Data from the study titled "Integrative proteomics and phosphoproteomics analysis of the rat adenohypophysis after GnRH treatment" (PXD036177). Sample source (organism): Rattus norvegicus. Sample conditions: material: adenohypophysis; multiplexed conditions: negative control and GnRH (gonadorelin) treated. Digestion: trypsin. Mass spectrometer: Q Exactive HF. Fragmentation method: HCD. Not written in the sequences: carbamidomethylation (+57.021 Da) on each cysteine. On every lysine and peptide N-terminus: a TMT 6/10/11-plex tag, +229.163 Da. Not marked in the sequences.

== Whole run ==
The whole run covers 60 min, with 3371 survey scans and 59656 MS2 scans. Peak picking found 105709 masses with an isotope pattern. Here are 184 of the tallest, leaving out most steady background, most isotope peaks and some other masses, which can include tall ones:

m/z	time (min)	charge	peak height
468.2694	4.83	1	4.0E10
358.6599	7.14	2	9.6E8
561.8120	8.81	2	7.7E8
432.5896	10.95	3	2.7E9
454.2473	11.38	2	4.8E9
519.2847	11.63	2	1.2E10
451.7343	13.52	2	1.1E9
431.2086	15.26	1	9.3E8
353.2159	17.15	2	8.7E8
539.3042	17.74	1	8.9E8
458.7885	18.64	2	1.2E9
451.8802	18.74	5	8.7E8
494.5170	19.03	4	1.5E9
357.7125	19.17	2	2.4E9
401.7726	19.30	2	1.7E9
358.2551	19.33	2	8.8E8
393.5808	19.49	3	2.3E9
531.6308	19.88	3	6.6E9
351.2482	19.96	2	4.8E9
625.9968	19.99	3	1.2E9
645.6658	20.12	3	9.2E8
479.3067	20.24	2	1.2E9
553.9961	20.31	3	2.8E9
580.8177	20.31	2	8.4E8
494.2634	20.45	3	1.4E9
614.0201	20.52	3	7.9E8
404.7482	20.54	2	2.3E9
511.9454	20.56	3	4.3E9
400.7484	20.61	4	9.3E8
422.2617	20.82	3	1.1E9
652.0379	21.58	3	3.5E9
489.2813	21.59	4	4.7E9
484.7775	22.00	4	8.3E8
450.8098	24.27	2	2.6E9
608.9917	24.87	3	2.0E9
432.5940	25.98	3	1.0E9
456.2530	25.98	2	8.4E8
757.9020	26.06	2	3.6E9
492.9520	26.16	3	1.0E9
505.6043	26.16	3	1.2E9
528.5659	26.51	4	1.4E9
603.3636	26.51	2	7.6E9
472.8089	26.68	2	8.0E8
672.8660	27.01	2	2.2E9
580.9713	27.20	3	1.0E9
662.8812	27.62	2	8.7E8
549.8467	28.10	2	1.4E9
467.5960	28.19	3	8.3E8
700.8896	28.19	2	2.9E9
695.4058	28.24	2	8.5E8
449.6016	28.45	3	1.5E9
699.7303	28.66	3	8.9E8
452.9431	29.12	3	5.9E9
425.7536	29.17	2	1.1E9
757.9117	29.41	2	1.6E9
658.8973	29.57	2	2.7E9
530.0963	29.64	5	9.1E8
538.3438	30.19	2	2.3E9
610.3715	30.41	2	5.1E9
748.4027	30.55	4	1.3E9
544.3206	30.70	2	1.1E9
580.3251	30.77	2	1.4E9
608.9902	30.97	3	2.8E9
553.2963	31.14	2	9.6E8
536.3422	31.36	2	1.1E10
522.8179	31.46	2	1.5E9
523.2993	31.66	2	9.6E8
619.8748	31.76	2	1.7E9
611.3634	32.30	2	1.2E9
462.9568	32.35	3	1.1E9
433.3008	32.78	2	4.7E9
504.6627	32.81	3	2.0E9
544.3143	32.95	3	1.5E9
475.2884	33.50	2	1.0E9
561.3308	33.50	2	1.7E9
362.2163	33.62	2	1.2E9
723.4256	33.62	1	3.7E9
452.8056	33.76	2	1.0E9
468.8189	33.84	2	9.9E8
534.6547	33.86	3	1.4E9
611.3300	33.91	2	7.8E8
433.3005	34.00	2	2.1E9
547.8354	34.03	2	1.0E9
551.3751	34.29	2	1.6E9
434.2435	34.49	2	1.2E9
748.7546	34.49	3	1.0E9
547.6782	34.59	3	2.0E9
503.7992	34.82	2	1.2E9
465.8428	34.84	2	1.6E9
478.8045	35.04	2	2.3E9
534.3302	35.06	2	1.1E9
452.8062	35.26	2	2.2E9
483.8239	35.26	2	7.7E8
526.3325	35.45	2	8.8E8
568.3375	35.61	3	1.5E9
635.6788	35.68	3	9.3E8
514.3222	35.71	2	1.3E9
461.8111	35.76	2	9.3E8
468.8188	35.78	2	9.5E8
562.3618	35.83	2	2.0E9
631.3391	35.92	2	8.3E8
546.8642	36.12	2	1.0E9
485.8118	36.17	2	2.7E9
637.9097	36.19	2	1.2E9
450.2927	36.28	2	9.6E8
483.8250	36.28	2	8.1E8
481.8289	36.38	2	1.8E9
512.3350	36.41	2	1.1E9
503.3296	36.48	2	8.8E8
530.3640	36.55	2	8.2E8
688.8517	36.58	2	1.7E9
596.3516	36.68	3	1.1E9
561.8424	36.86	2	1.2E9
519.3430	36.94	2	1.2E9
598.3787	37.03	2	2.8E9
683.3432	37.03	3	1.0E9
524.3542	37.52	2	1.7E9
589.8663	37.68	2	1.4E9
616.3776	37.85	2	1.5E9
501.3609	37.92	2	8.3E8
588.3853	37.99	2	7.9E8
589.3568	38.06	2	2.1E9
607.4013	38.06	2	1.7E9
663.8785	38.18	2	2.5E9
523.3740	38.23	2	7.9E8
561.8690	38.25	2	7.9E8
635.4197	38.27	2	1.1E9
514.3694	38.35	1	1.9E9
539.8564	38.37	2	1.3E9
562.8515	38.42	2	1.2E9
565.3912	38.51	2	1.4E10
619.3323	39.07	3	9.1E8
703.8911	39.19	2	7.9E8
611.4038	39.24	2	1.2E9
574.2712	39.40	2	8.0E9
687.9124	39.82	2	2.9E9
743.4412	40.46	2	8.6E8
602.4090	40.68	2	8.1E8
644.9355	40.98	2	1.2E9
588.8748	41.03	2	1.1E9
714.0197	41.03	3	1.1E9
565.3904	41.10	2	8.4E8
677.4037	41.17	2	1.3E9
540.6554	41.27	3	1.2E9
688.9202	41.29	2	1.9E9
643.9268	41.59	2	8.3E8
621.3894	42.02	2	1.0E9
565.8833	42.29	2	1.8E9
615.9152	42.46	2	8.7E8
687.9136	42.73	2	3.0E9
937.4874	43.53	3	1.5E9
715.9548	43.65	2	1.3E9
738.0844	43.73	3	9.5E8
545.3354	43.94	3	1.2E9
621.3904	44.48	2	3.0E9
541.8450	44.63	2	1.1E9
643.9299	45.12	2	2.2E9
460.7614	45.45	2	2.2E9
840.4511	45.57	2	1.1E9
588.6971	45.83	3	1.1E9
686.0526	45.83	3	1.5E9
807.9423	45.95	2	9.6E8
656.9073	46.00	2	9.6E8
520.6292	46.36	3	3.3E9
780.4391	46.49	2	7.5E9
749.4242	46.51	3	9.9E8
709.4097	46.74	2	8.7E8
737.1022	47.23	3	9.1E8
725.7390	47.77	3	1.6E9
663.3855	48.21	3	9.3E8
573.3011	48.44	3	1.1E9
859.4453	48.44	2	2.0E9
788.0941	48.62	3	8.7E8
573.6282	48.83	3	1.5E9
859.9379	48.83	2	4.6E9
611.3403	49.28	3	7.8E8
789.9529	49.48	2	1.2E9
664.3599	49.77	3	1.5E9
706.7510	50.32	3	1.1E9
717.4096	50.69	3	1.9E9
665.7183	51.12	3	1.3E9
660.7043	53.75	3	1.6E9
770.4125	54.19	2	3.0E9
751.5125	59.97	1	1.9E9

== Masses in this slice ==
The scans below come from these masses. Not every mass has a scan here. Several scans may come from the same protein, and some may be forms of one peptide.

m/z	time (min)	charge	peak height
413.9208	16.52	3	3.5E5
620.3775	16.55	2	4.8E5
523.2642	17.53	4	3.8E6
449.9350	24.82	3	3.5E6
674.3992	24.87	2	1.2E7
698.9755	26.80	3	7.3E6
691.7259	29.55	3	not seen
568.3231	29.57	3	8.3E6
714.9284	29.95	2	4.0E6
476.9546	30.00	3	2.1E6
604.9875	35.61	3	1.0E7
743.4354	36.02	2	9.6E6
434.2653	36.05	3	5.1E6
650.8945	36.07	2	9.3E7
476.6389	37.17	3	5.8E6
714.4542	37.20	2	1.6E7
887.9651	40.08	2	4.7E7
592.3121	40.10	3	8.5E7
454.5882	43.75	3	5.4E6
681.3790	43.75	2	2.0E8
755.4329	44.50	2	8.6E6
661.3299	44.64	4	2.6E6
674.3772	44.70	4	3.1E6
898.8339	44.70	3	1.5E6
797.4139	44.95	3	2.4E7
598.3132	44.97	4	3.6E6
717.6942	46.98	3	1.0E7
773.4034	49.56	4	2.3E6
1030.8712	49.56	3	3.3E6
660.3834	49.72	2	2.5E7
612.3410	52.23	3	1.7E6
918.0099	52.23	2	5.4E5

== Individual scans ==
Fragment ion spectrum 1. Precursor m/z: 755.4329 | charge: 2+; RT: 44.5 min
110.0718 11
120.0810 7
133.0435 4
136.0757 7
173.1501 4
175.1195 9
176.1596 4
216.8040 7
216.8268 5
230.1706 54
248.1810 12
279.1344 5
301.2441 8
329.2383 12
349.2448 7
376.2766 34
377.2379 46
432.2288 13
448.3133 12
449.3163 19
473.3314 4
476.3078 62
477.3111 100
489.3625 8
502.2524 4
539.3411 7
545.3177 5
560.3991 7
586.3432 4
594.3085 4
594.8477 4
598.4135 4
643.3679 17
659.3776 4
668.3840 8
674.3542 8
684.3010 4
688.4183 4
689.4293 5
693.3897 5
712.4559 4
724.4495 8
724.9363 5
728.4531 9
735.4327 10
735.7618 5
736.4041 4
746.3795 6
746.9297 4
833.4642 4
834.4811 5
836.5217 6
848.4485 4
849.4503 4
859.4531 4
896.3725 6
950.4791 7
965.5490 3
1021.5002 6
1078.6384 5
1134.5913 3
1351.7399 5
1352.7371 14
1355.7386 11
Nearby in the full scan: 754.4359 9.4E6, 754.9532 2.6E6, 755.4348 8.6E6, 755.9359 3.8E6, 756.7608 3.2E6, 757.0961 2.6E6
Best hit: SDLEFEALK - 99%
From: WD repeat-containing protein 44 (Wdr44, Q9R037)
Fragment annotation: {"376.2766": "y1", "489.3625": "y2", "560.3991": "y3", "689.4293": "y4", "836.5217": "y5", "965.5490": "y6", "1078.6384": "y7", "432.2288": "b2", "545.3177": "b3", "674.3542": "b4", "950.4791": "b6", "1021.5002": "b7", "1134.5913": "b8", "746.9297": "parent-17(2+)", "120.0810": "immonium F", "230.1706": "whole tag"}

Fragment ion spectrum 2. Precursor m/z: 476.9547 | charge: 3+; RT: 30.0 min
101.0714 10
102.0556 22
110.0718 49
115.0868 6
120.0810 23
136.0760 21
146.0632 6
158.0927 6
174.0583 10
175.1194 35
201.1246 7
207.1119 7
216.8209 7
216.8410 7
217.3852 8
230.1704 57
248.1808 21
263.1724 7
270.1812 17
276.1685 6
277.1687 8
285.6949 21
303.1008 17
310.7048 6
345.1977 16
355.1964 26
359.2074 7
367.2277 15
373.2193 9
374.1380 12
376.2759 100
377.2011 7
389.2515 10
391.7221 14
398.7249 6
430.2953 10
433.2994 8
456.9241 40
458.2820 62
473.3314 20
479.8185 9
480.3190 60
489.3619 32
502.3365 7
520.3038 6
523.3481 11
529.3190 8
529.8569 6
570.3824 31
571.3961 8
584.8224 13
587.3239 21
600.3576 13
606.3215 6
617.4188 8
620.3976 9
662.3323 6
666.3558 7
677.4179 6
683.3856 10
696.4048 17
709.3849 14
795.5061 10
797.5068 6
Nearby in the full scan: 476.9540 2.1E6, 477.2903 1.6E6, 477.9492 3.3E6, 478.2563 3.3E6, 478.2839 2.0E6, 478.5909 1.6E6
Best hit: DIPQEQLK - 99%
From: Hexosaminidase D (Hexd, F1LR76)
Fragment annotation: {"376.2759": "y1", "489.3619": "y2", "617.4188": "y3", "345.1977": "b1", "458.2820": "b2", "101.0714": "immonium Q", "102.0556": "immonium E", "230.1704": "whole tag"}

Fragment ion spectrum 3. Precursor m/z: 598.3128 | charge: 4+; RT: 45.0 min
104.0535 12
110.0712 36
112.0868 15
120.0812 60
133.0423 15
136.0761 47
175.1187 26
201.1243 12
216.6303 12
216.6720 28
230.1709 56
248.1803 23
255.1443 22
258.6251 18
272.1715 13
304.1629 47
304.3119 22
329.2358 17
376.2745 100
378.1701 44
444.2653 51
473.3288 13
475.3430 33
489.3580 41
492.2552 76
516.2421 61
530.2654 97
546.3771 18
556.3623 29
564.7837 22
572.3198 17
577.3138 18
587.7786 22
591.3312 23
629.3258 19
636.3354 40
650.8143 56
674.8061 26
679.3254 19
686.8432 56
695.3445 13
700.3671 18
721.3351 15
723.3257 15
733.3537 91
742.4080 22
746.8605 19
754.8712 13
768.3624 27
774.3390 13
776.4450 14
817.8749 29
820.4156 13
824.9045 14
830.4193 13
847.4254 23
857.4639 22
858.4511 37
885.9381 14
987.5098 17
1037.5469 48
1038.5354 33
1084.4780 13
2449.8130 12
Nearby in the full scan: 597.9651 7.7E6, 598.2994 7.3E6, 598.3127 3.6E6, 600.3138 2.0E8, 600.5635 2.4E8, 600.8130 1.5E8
Best hit: TQAVFNHTEDYILLPDER - 90%
From: Cleavage stimulation factor subunit 1 (Cstf1, Q5BJQ6)
Fragment annotation: {"175.1187": "y1", "304.1629": "y2", "516.2421": "y4", "258.6251": "y4(2+)", "629.3258": "y5", "742.4080": "y6", "776.4450": "b5", "686.8432": "b10(2+)", "768.3624": "b11(2+)", "824.9045": "b12(2+)", "110.0712": "immonium H", "112.0868": "immonium R-17", "120.0812": "immonium F", "136.0761": "immonium Y", "230.1709": "whole tag"}

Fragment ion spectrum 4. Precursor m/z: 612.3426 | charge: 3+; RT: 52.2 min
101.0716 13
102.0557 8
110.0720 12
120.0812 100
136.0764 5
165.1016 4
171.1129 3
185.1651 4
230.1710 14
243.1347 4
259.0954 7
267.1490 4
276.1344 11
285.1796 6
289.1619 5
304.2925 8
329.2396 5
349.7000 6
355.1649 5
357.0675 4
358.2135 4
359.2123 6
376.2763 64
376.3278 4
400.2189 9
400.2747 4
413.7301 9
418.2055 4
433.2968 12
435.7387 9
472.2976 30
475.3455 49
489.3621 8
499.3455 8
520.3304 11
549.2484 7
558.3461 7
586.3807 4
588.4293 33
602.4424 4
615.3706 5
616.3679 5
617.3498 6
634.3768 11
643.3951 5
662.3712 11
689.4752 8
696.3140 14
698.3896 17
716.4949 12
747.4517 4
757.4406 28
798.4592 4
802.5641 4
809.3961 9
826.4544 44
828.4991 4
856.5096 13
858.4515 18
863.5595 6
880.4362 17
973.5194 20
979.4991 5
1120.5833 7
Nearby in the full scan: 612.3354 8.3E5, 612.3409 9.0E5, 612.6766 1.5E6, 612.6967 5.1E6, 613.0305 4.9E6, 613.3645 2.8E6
Best hit: GLVSGNVVALFMENR - 99%
From: Arachidonate--CoA ligase (Slc27a4, A6JTS4)
Fragment annotation: {"289.1619": "y2", "418.2055": "y3", "549.2484": "y4", "696.3140": "y5", "809.3961": "y6", "880.4362": "y7", "979.4991": "y8", "400.2747": "b2", "499.3455": "b3", "586.3807": "b4", "643.3951": "b5", "757.4406": "b6", "856.5096": "b7", "102.0557": "immonium E", "120.0812": "immonium F", "230.1710": "whole tag"}
Looks chimeric with: VAGTGEGGLEELVEELNSGK/4 at m/z 612.34, with y1 376.2763, y2 433.2968, y3 520.3304, b4 558.3461, b5 615.3706, y4 634.3768, y5 747.4517, b8 858.4515

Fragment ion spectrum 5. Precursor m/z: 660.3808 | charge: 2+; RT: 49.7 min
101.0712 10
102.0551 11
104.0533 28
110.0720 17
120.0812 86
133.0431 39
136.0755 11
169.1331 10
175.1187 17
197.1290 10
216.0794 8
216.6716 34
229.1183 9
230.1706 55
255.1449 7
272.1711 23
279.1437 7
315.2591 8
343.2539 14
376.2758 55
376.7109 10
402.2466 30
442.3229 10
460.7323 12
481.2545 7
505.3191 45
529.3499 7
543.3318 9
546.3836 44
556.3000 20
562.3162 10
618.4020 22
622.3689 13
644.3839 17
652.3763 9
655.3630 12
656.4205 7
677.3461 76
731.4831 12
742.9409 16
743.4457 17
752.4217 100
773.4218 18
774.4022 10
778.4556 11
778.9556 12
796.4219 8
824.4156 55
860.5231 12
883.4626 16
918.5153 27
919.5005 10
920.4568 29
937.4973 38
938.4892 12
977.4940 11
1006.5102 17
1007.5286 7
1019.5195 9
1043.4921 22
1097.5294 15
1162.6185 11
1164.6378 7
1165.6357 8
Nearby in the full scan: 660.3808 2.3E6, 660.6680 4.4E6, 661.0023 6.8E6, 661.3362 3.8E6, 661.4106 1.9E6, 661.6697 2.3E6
Best hit: LAELFDLNR - 98%
From: Kelch-like protein 22 (Klhl22, D3ZZC3)
Fragment annotation: {"175.1187": "y1", "402.2466": "y3", "977.4940": "y8", "343.2539": "b1", "543.3318": "b3", "656.4205": "b4", "918.5153": "b6", "315.2591": "a1", "102.0551": "immonium E", "120.0812": "immonium F", "230.1706": "whole tag"}
Looks chimeric with: QGFDFLCMPVFHPR/3 at m/z 660.67, with y2 272.1711, y4 556.3000, b3 562.3162, y5 655.3630, b4 677.3461, y6 752.4217, b5 824.4156, y7 883.4626, b6 937.4973, y8 1043.4921, b7 1097.5294

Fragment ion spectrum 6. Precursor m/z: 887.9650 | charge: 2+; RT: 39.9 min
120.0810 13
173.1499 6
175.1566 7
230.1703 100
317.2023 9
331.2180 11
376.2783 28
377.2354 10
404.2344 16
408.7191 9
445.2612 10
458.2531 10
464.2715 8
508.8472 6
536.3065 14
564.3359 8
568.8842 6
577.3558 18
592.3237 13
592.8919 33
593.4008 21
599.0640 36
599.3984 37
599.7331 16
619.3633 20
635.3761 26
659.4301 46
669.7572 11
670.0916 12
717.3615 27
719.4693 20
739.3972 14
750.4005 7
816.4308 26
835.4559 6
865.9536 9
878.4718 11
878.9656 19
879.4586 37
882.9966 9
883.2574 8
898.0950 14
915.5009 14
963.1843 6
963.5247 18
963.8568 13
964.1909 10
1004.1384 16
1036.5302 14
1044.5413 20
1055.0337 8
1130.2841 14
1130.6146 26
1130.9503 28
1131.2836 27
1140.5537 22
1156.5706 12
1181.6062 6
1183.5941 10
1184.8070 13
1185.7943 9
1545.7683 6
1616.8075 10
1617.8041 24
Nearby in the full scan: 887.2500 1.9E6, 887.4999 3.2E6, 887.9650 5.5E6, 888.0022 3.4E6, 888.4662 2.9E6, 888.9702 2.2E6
Best hit: TNFFGTQDVCK - 99%
From: Carbonyl reductase [NADPH] 1 (Cbr1, P47727)
Fragment annotation: {"376.2783": "y1", "536.3065": "y2", "635.3761": "y3", "750.4005": "y4", "1036.5302": "y7", "1183.5941": "y8", "331.2180": "b1", "445.2612": "b2", "592.3237": "b3", "739.3972": "b4", "1140.5537": "b8", "564.3359": "a3", "878.9656": "parent-18(2+)", "879.4586": "parent-17(2+)", "120.0810": "immonium F", "230.1703": "whole tag"}

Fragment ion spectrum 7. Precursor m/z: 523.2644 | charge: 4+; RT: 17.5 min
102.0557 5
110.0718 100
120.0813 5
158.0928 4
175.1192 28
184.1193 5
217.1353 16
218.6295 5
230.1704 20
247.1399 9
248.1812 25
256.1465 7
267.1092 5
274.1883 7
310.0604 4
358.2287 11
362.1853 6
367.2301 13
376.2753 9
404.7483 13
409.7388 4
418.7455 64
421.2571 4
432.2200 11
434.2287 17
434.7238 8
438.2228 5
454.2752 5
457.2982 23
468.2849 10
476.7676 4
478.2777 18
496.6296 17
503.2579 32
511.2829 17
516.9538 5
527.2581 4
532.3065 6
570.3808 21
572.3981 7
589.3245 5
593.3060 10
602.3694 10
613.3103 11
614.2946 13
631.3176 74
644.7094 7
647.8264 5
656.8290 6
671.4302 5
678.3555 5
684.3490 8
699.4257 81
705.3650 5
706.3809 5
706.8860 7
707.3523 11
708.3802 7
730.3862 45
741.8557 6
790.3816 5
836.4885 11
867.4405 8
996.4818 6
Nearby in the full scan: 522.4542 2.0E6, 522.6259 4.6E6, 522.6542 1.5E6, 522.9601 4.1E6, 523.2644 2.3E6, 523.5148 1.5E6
Best hit: none found

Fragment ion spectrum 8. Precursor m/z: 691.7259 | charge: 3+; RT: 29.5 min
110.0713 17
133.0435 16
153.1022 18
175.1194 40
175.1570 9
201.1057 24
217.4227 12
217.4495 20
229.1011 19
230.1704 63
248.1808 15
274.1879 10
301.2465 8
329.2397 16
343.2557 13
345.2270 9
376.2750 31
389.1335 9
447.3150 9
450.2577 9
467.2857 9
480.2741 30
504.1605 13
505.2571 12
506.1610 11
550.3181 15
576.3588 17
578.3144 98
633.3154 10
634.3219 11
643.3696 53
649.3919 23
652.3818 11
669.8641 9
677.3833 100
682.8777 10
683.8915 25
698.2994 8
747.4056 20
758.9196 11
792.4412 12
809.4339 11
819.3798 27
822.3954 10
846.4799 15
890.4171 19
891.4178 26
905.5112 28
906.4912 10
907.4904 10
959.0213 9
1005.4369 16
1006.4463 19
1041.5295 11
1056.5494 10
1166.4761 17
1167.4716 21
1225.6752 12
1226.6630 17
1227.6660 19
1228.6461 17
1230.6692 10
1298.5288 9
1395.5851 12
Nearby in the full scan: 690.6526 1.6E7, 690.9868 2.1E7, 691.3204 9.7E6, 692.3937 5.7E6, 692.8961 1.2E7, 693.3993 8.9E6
Best hit: VIN[Deamidated]DKHDDVMAK - 65% or none of these - 35%
From: 26S proteasome non-ATPase regulatory subunit 1 (Psmd1, O88761), if the peptide is right
Fragment annotation: {"376.2750": "y1", "447.3150": "y2", "792.4412": "y5", "907.4904": "y6", "758.9196": "y9(2+)", "329.2397": "b1", "301.2465": "a1", "110.0713": "immonium H", "230.1704": "whole tag"}

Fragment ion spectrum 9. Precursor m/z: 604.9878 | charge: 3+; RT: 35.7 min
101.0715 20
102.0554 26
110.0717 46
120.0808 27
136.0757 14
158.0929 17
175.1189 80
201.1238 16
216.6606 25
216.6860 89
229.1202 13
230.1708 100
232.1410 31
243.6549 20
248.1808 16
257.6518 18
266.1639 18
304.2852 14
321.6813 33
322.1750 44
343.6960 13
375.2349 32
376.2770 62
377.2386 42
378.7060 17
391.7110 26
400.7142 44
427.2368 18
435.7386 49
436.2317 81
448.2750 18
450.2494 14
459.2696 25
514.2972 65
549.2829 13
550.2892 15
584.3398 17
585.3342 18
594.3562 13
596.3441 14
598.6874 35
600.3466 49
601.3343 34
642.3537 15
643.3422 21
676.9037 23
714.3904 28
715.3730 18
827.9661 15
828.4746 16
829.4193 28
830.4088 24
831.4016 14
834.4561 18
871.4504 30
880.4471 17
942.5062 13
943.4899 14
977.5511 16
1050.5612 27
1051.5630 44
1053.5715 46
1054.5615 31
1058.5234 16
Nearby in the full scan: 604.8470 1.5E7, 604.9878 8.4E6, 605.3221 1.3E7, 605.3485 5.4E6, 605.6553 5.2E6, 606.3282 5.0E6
Best hit: FHQ[Deamidated]LDIDNPQSIR - 90% or FHQLDIDN[Deamidated]PQSIR - 5%
The peaks do not settle the modification site.
From: Carbonyl reductase [NADPH] 1 (Cbr1, P47727) (or a close relative)
Fragment annotation (top candidate): {"175.1189": "y1", "375.2349": "y3", "600.3466": "y5", "714.3904": "y6", "829.4193": "y7", "942.5062": "y8", "377.2386": "b1", "514.2972": "b2", "257.6518": "b2(2+)", "643.3422": "b3", "322.1750": "b3(2+)", "871.4504": "b5", "436.2317": "b5(2+)", "550.2892": "b7(2+)", "158.0929": "y1-17", "101.0715": "immonium Q", "110.0717": "immonium H", "120.0808": "immonium F", "230.1708": "whole tag"}

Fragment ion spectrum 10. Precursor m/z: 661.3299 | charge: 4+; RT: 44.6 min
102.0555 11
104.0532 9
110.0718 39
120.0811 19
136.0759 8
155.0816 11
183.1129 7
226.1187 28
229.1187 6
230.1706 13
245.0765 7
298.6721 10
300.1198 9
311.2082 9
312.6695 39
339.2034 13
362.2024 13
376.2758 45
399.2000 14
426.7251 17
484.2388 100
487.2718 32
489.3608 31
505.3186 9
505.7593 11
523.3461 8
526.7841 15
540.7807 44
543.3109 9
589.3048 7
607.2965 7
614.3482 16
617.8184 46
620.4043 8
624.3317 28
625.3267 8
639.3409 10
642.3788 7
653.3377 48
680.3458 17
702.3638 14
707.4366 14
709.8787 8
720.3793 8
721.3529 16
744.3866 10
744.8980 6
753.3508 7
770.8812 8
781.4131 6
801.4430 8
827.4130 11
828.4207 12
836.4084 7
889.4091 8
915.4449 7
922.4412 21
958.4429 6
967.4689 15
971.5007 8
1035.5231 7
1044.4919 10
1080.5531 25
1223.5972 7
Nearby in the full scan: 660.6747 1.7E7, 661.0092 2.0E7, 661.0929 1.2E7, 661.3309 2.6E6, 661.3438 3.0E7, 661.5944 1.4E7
Best hit: NAQAIEDMVGYAQETQHEK plus a sodium ion in place of a proton (+21.982 Da), site not determined - 90%
From: a variant or close relative of 26S proteasome non-ATPase regulatory subunit 1 (Psmd1, O88761)
Fragment annotation: {"376.2758": "y1", "505.3186": "y2", "642.3788": "y3", "721.3529": "y10(2+)", "770.8812": "y11(2+)", "836.4084": "y12(2+)", "958.4429": "y14(2+)", "543.3109": "b3", "614.3482": "b4", "971.5007": "b7", "827.4130": "y12-18(2+)", "102.0555": "immonium E", "104.0532": "immonium M", "110.0718": "immonium H", "136.0759": "immonium Y", "230.1706": "whole tag"}

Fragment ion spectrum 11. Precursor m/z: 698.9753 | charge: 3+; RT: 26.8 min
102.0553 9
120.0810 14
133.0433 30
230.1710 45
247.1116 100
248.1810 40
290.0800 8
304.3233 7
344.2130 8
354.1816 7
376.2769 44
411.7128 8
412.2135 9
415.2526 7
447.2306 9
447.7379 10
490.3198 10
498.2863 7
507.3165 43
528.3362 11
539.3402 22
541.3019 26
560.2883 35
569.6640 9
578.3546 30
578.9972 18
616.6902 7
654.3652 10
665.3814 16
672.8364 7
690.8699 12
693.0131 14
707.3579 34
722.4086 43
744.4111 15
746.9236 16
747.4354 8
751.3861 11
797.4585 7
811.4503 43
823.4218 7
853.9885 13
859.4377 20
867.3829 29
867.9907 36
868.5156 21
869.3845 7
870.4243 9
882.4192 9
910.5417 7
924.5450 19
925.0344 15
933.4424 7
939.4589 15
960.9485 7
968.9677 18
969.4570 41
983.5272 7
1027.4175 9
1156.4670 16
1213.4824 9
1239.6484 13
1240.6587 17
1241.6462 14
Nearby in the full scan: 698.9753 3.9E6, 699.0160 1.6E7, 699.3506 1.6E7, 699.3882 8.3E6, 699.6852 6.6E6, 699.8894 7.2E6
Best hit: SQDFCCEGCGSAMK - 99%
From: Ubiquitin-conjugating enzyme E2, J1 (Ube2j1, A0A8I6A9S4)
Fragment annotation: {"376.2769": "y1", "507.3165": "y2", "578.3546": "y3", "665.3814": "y4", "722.4086": "y5", "939.4589": "y7", "560.2883": "b3", "707.3579": "b4", "867.3829": "b5", "1027.4175": "b6", "1156.4670": "b7", "1213.4824": "b8", "102.0553": "immonium E", "120.0810": "immonium F", "133.0433": "immonium C(cam)", "230.1710": "whole tag"}
Looks chimeric with: NAITDDYK/2 at m/z 699.39, with b2 415.2526, b3 528.3362, y2 539.3402, y3 654.3652, b5 744.4111, b6 859.4377, y6 983.5272

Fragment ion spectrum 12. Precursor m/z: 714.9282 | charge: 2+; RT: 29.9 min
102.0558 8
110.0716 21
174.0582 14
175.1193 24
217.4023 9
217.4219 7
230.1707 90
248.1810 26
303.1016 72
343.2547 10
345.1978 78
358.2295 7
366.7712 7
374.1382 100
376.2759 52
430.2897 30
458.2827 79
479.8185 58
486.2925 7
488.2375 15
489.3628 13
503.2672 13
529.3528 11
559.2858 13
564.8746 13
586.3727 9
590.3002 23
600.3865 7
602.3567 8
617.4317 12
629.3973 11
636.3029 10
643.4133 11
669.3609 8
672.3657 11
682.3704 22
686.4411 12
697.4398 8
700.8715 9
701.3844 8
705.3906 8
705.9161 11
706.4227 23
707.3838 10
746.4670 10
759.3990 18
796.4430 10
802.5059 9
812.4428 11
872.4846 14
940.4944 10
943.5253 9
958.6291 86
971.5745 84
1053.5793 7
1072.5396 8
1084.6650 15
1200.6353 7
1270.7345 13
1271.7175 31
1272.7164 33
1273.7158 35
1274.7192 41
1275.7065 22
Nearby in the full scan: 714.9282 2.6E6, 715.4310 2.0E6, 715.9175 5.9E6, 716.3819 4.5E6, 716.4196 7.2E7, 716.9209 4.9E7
Same neutral mass as scan 2, in a different charge state and at about the same time. The peaks in common include that scan's b1, b2, y1 and y2.
Best hit: DIPQEQLK - 99%
From: Hexosaminidase D (Hexd, F1LR76)
Fragment annotation: {"376.2759": "y1", "489.3628": "y2", "746.4670": "y4", "971.5745": "y6", "486.2925": "y6(2+)", "1084.6650": "y7", "345.1978": "b1", "458.2827": "b2", "812.4428": "b5", "940.4944": "b6", "1053.5793": "b7", "600.3865": "y3-17", "430.2897": "a2", "705.9161": "parent-18(2+)", "706.4227": "parent-17(2+)", "102.0558": "immonium E", "230.1707": "whole tag"}

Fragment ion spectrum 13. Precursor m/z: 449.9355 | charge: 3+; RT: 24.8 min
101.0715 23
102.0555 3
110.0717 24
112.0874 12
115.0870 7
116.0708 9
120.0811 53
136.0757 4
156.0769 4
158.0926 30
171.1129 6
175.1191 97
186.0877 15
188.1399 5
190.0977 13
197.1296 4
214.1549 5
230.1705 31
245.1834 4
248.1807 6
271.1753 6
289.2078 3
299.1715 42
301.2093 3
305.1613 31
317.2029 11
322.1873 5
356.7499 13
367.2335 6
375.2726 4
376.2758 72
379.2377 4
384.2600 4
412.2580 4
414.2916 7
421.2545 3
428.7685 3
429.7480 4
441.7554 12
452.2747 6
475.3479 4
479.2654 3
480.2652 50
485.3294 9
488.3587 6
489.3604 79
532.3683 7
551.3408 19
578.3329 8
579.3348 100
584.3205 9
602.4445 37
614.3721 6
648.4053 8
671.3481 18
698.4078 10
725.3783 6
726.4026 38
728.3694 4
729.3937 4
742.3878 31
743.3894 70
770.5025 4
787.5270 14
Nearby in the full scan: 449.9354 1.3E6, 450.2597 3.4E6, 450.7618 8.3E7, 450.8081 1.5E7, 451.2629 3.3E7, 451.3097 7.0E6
Best hit: ALAEN[Deamidated]SGVK - 90%
From: T-complex protein 1 subunit theta (Cct8, D4ACB8)
Fragment annotation: {"376.2758": "y1", "475.3479": "y2", "532.3683": "y3", "301.2093": "b1", "414.2916": "b2", "485.3294": "b3", "614.3721": "b4", "729.3937": "b5", "102.0555": "immonium E", "230.1705": "whole tag"}

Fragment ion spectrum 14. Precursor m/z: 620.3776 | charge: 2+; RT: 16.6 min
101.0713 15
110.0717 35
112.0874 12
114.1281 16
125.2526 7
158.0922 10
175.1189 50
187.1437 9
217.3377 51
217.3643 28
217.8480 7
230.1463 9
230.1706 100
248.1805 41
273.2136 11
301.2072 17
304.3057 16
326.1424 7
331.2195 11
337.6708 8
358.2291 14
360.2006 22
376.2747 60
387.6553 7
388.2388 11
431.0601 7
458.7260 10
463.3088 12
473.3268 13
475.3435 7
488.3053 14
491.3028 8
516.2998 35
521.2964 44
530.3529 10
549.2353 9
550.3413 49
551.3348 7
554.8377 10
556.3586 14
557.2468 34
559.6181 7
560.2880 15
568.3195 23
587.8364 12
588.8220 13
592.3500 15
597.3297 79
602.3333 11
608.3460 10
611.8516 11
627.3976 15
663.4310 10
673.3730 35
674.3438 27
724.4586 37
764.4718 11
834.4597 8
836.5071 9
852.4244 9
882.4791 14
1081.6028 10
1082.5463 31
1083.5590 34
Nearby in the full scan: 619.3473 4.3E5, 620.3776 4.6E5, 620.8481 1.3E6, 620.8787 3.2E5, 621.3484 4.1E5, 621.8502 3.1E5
Best hit: TGQPPGPK - 99%
From: Snf2-related CREBBP activator protein (Srcap, A0A8I5ZYJ1)
Fragment annotation: {"376.2747": "y1", "473.3268": "y2", "530.3529": "y3", "627.3976": "y4", "724.4586": "y5", "331.2195": "b1", "388.2388": "b2", "516.2998": "b3", "488.3053": "a3", "611.8516": "parent-17(2+)", "101.0713": "immonium Q", "230.1706": "whole tag"}

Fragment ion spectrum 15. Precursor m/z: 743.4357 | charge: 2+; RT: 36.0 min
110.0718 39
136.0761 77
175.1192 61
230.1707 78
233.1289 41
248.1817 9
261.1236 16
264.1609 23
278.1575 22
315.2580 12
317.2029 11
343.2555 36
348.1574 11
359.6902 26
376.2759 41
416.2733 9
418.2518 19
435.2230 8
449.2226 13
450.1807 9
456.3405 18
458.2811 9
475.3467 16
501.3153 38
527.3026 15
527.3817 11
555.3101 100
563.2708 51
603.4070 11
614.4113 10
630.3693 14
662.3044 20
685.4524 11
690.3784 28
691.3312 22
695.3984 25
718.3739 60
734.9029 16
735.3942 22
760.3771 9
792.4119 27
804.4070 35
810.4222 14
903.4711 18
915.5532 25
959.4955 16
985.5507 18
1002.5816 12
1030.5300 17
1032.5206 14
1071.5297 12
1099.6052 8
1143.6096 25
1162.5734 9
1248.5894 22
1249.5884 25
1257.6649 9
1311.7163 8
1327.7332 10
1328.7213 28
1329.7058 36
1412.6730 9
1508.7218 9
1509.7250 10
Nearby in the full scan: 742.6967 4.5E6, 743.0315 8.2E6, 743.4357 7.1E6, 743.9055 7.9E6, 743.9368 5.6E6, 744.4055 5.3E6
Best hit: LLASAGQDNIVR - 99%
From: WD repeat-containing protein 44 (Wdr44, Q9R037)
Fragment annotation: {"175.1192": "y1", "501.3153": "y4", "959.4955": "y9", "1030.5300": "y10", "1143.6096": "y11", "343.2555": "b1", "456.3405": "b2", "527.3817": "b3", "614.4113": "b4", "685.4524": "b5", "985.5507": "b8", "1099.6052": "b9", "315.2580": "a1", "230.1707": "whole tag"}
Looks chimeric with: TSHYPYSEEVLQLCDR/3 at m/z 742.70, with b2 418.2518, y3 450.1807, b3 555.3101, b4 718.3739, y6 804.4070, y7 903.4711, y8 1032.5206, y10 1248.5894

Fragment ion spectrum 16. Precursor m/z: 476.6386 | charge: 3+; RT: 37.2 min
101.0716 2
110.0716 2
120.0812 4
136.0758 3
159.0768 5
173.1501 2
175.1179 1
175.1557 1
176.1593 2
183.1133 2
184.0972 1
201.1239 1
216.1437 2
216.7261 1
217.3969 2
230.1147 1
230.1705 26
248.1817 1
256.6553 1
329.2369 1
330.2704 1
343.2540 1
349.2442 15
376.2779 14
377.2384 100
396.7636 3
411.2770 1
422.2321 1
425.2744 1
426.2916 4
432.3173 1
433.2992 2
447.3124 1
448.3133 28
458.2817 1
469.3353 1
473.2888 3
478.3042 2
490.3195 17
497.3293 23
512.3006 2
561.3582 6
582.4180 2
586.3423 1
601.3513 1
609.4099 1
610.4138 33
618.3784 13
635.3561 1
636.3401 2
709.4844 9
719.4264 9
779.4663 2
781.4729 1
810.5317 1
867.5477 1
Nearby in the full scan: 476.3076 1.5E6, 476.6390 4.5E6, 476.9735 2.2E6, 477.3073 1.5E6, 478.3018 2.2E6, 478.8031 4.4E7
Best hit: PVALVTGANK - 99%
From: Carbonyl reductase [NADPH] 1 (Cbr1, P47727)
Fragment annotation: {"376.2779": "y1", "490.3195": "y2", "561.3582": "y3", "618.3784": "y4", "719.4264": "y5", "426.2916": "b2", "497.3293": "b3", "610.4138": "b4", "709.4844": "b5", "810.5317": "b6", "867.5477": "b7", "473.2888": "y2-17", "601.3513": "y4-17", "469.3353": "a3", "582.4180": "a4", "230.1147": "TGA internal", "230.1705": "whole tag"}

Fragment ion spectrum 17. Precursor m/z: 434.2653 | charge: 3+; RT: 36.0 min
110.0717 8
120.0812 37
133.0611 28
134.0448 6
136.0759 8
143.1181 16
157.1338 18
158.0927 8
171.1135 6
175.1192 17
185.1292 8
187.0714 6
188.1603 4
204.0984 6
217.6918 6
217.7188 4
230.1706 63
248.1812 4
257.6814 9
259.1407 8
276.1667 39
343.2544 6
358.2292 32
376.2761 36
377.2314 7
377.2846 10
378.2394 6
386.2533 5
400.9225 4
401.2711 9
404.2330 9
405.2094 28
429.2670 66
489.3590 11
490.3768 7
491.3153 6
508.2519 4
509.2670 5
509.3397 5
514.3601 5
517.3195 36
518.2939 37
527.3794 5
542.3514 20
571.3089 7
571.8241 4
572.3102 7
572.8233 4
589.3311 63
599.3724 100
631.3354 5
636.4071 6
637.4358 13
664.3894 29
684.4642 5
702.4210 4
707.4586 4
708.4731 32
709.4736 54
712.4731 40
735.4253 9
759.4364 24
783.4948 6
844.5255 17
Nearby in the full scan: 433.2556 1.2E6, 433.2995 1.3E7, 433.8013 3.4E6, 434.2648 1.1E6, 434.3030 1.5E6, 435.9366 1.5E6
Best hit: QAIGIALETR - 99%
From: 26S proteasome non-ATPase regulatory subunit 1 (Psmd1, O88761)
Fragment annotation: {"175.1192": "y1", "276.1667": "y2", "405.2094": "y3", "518.2939": "y4", "589.3311": "y5", "702.4210": "y6", "759.4364": "y7", "358.2292": "b1", "429.2670": "b2", "542.3514": "b3", "599.3724": "b4", "783.4948": "b6", "158.0927": "y1-17", "259.1407": "y2-17", "572.3102": "y5-17", "401.2711": "a2", "514.3601": "a3", "143.1181": "IG-28 internal", "157.1338": "AI-28 internal", "171.1135": "IG internal", "185.1292": "AI internal", "230.1706": "whole tag"}

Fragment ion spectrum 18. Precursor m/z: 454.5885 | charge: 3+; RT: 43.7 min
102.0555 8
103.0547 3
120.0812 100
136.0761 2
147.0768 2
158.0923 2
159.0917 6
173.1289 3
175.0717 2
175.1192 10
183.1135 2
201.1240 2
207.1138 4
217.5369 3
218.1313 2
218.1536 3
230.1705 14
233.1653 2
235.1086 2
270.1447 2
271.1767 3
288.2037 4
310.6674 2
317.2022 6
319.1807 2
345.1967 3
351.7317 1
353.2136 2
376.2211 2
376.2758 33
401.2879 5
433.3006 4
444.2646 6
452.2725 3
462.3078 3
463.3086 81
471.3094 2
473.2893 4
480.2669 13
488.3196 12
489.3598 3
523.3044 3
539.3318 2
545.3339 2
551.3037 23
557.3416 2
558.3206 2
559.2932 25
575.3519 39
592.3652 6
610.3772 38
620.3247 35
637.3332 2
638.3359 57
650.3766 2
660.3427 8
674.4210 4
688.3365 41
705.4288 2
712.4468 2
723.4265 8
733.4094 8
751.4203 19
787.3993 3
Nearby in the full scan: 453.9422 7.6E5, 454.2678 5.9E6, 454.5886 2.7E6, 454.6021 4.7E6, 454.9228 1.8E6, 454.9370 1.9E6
Best hit: DVDEVSSLLR - 99%
From: T-complex protein 1 subunit theta (Cct8, D4ACB8)
Fragment annotation: {"175.1192": "y1", "288.2037": "y2", "401.2879": "y3", "488.3196": "y4", "575.3519": "y5", "674.4210": "y6", "345.1967": "b1", "444.2646": "b2", "559.2932": "b3", "688.3365": "b4", "787.3993": "b5", "158.0923": "y1-17", "271.1767": "y2-17", "557.3416": "y5-18", "558.3206": "y5-17", "317.2022": "a1", "660.3427": "a4", "102.0555": "immonium E", "230.1705": "whole tag"}
Looks chimeric with: SYASLFSK/3 at m/z 454.27, with y1 376.2758, y2 463.3086, b2 480.2669, b3 551.3037, y3 610.3772, b4 638.3359, b5 751.4203

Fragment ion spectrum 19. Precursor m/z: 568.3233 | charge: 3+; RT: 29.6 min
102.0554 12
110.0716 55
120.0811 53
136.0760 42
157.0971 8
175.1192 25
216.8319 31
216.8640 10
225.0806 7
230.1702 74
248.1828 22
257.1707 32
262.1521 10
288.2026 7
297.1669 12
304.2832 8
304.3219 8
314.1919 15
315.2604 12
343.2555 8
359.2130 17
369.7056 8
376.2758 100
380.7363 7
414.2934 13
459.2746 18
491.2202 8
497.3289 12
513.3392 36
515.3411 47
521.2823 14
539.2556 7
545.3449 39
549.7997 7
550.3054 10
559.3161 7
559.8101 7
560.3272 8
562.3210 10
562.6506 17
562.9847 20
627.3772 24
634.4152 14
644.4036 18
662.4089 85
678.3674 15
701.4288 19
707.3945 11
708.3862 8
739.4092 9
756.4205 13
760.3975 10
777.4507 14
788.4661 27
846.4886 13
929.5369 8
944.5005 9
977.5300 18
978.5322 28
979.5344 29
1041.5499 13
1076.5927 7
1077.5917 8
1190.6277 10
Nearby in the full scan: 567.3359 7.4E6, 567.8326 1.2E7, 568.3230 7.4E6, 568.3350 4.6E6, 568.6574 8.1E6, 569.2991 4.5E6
Best hit: LATFPSTENHK - 99%
From: 1,5-anhydro-D-fructose reductase (Akr1e2, Q5U1Y4)
Fragment annotation: {"376.2758": "y1", "513.3392": "y2", "257.1707": "y2(2+)", "627.3772": "y3", "314.1919": "y3(2+)", "756.4205": "y4", "944.5005": "y6", "1041.5499": "y7", "521.2823": "y7(2+)", "343.2555": "b1", "414.2934": "b2", "515.3411": "b3", "662.4089": "b4", "846.4886": "b6", "1076.5927": "b8", "1190.6277": "b9", "369.7056": "y4-18(2+)", "497.3289": "b3-18", "644.4036": "b4-18", "929.5369": "b7-18", "315.2604": "a1", "634.4152": "a4", "562.3210": "parent-18(3+)", "562.6506": "parent-17(3+)", "102.0554": "immonium E", "110.0716": "immonium H", "120.0811": "immonium F", "230.1702": "whole tag", "562.9847": "parent-17(3+) iso1", "1077.5917": "b8 iso1"}

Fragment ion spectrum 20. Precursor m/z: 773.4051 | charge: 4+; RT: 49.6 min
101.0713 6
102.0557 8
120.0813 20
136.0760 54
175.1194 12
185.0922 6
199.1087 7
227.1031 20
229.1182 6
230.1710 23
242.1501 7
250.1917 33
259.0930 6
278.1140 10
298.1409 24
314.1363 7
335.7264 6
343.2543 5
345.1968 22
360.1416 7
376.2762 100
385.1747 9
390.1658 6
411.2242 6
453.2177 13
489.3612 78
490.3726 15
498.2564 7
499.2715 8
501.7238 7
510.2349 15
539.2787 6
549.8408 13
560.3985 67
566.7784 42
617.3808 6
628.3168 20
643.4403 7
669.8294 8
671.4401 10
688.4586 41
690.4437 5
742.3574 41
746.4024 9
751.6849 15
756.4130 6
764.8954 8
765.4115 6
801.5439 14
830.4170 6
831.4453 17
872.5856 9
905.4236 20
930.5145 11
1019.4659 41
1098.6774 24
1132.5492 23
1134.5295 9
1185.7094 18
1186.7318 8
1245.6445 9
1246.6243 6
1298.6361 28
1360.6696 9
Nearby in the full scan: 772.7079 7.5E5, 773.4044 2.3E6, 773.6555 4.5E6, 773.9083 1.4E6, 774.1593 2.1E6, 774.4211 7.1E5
Best hit: DPGENYNLLDSTEEVSPEALQALK - 99%
From: Arylsulfatase A (Arsa, F7FF93)
Fragment annotation: {"376.2762": "y1", "489.3612": "y2", "560.3985": "y3", "688.4586": "y4", "801.5439": "y5", "872.5856": "y6", "1098.6774": "y8", "549.8408": "y8(2+)", "1185.7094": "y9", "345.1968": "b1", "499.2715": "b3", "628.3168": "b4", "742.3574": "b5", "905.4236": "b6", "1019.4659": "b7", "1132.5492": "b8", "1245.6445": "b9", "1360.6696": "b10", "185.0922": "SP internal", "199.1087": "PE-28 internal", "227.1031": "PE internal", "229.1182": "LD internal", "242.1501": "LQ internal", "259.0930": "EE internal", "278.1140": "NY internal", "298.1409": "PEA internal", "314.1363": "SPE internal", "360.1416": "TEE internal", "385.1747": "SPEA internal", "411.2242": "PEAL internal", "101.0713": "immonium Q", "102.0557": "immonium E", "136.0760": "immonium Y", "230.1710": "whole tag"}

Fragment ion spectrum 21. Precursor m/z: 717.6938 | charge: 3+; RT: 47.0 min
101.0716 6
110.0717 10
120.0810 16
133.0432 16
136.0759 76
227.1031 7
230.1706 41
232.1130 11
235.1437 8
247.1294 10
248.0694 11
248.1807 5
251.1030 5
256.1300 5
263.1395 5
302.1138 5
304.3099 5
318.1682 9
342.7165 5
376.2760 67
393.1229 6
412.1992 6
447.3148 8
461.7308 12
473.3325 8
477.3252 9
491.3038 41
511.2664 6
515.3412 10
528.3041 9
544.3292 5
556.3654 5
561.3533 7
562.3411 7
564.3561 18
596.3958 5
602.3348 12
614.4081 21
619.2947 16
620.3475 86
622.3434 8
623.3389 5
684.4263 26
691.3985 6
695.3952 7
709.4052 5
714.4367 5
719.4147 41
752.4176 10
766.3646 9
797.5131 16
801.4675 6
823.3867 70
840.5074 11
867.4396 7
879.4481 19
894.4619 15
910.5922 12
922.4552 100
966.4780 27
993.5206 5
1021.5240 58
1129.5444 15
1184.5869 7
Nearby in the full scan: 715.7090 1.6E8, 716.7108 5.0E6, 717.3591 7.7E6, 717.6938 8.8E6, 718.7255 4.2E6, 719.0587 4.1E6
Best hit: no peptide assigned

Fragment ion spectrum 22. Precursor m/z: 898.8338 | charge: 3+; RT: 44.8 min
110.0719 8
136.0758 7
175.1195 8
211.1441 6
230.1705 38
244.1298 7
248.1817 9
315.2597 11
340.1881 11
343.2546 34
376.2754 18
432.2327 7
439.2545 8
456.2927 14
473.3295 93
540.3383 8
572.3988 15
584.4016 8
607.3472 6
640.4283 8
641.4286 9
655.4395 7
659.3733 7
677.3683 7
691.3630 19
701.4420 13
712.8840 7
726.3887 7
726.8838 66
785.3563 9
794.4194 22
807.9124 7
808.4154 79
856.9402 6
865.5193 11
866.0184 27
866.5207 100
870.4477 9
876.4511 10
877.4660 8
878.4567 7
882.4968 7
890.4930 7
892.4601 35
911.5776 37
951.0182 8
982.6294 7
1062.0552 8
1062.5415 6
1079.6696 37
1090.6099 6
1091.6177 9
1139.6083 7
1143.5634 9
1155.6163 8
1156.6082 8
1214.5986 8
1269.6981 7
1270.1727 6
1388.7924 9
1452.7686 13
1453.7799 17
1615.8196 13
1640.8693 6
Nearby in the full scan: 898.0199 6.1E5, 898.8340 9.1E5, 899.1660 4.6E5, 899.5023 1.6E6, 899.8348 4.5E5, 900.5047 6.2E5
Best hit: SN[Deamidated]CKPSTFAYPAPLEVPK - 95%
From: 26S proteasome non-ATPase regulatory subunit 1 (Psmd1, O88761)
Fragment annotation: {"376.2754": "y1", "473.3295": "y2", "572.3988": "y3", "701.4420": "y4", "911.5776": "y6", "456.2927": "y6(2+)", "1079.6696": "y8", "540.3383": "y8(2+)", "432.2327": "b2", "691.3630": "b8(2+)", "1452.7686": "b9", "726.8838": "b9(2+)", "1615.8196": "b10", "808.4154": "b10(2+)", "856.9402": "b11(2+)", "892.4601": "b12(2+)", "1062.0552": "b15(2+)", "211.1441": "PL internal", "340.1881": "PLE internal", "439.2545": "PLEV internal", "607.3472": "PAPLEV internal", "136.0758": "immonium Y", "230.1705": "whole tag", "1453.7799": "b9 iso1"}

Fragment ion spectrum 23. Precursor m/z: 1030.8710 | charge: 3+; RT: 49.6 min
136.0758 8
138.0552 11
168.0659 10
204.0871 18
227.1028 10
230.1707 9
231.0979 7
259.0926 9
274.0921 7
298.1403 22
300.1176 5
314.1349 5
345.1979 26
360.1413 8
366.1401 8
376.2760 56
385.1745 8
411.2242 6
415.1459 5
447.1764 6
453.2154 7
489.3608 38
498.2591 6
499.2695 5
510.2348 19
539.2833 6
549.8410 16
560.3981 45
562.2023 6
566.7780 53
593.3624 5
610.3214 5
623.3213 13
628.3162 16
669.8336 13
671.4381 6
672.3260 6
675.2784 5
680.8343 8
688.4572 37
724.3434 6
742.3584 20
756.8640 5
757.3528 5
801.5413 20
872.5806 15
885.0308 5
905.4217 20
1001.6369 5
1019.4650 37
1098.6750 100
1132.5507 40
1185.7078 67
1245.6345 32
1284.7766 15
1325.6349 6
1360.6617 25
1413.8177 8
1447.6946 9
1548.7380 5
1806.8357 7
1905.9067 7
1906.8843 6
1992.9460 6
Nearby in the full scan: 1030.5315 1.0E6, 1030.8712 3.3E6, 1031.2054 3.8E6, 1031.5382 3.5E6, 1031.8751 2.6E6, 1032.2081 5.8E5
The same neutral mass as scan 20, in a different charge state and at about the same time. Recurring here: that scan's y2, y3, y4, y5, y6, y8, y8(2+) and y9.
Best hit: DPGENYNLLDSTEEVSPEALQALK - 99%
From: Arylsulfatase A (Arsa, F7FF93)
Fragment annotation: {"376.2760": "y1", "489.3608": "y2", "560.3981": "y3", "688.4572": "y4", "801.5413": "y5", "872.5806": "y6", "1098.6750": "y8", "549.8410": "y8(2+)", "1185.7078": "y9", "593.3624": "y9(2+)", "1284.7766": "y10", "1413.8177": "y11", "345.1979": "b1", "499.2695": "b3", "628.3162": "b4", "742.3584": "b5", "905.4217": "b6", "1019.4650": "b7", "1132.5507": "b8", "1245.6345": "b9", "1360.6617": "b10", "1447.6946": "b11", "1548.7380": "b12", "1806.8357": "b14", "1905.9067": "b15", "1992.9460": "b16", "724.3434": "b5-18", "227.1028": "PE internal", "231.0979": "TE internal", "259.0926": "EE internal", "298.1403": "PEA internal", "314.1349": "SPE internal", "360.1413": "TEE internal", "385.1745": "SPEA internal", "411.2242": "PEAL internal", "447.1764": "STEE internal", "539.2833": "PEALQ internal", "610.3214": "PEALQA internal", "675.2784": "PGENYN internal", "136.0758": "immonium Y", "230.1707": "whole tag"}

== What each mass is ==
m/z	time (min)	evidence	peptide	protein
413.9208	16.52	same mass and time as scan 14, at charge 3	TGQPPGPK	Srcap
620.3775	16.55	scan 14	TGQPPGPK	Srcap
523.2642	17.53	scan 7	unknown	-
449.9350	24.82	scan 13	ALAEN[Deamidated]SGVK	Cct8
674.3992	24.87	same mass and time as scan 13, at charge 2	ALAEN[Deamidated]SGVK	Cct8
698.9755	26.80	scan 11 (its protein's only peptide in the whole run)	SQDFCCEGCGSAMK	Ube2j1 (rests on one peptide)
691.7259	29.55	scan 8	VIN[Deamidated]DKHDDVMAK (uncertain)	Psmd1, if the peptide is right
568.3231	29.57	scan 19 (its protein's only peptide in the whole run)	LATFPSTENHK	Akr1e2 (rests on one peptide)
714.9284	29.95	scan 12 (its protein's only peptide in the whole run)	DIPQEQLK	Hexd (rests on one peptide)
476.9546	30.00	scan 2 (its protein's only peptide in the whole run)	DIPQEQLK	Hexd (rests on one peptide)
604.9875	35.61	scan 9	FHQ[Deamidated]LDIDNPQSIR (site uncertain)	Cbr1 (or a close relative)
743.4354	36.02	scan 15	LLASAGQDNIVR	Wdr44
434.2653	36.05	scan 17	QAIGIALETR	Psmd1
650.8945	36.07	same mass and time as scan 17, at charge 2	QAIGIALETR	Psmd1
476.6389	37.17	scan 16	PVALVTGANK	Cbr1
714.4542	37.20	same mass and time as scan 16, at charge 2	PVALVTGANK	Cbr1
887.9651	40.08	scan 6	TNFFGTQDVCK	Cbr1
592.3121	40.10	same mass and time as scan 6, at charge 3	TNFFGTQDVCK	Cbr1
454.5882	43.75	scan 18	DVDEVSSLLR	Cct8
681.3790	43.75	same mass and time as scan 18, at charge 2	DVDEVSSLLR	Cct8
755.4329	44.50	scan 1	SDLEFEALK	Wdr44
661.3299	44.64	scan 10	NAQAIEDMVGYAQETQHEK plus a sodium ion in place of a proton (+21.982 Da), site not determined	a variant or close relative of Psmd1
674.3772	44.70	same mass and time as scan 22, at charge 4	SN[Deamidated]CKPSTFAYPAPLEVPK	Psmd1
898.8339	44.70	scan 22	SN[Deamidated]CKPSTFAYPAPLEVPK	Psmd1
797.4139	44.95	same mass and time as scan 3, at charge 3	TQAVFNHTEDYILLPDER	Cstf1
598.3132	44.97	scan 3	TQAVFNHTEDYILLPDER	Cstf1
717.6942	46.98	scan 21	unknown	-
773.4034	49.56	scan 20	DPGENYNLLDSTEEVSPEALQALK	Arsa
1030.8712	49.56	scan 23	DPGENYNLLDSTEEVSPEALQALK	Arsa
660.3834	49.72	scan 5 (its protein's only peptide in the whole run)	LAELFDLNR	Klhl22 (rests on one peptide)
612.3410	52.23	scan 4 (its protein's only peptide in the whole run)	GLVSGNVVALFMENR	Slc27a4 (rests on one peptide)
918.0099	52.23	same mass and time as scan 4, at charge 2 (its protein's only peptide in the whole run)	GLVSGNVVALFMENR	Slc27a4 (rests on one peptide)

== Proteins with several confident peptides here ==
- Scans 1 and 15: 2 peptides of WD repeat-containing protein 44 (Wdr44, Q9R037). These scans cover residues 254-262 and 520-531 of its 908 residues.
- Scans 6, 9 and 16: 3 peptides of Carbonyl reductase [NADPH] 1 (Cbr1, P47727). These scans cover residues 6-15, 59-71 and 113-123 of its 277 residues. 1 of the peptides could also come from a close relative.
- Scans 10, 17 and 22: 3 peptides of 26S proteasome non-ATPase regulatory subunit 1 (Psmd1, O88761) or of its close relatives. Scan 8 may belong here too.
- Scans 13 and 18: 2 peptides of T-complex protein 1 subunit theta (Cct8, D4ACB8). These scans cover residues 156-165 and 451-459 of its 548 residues.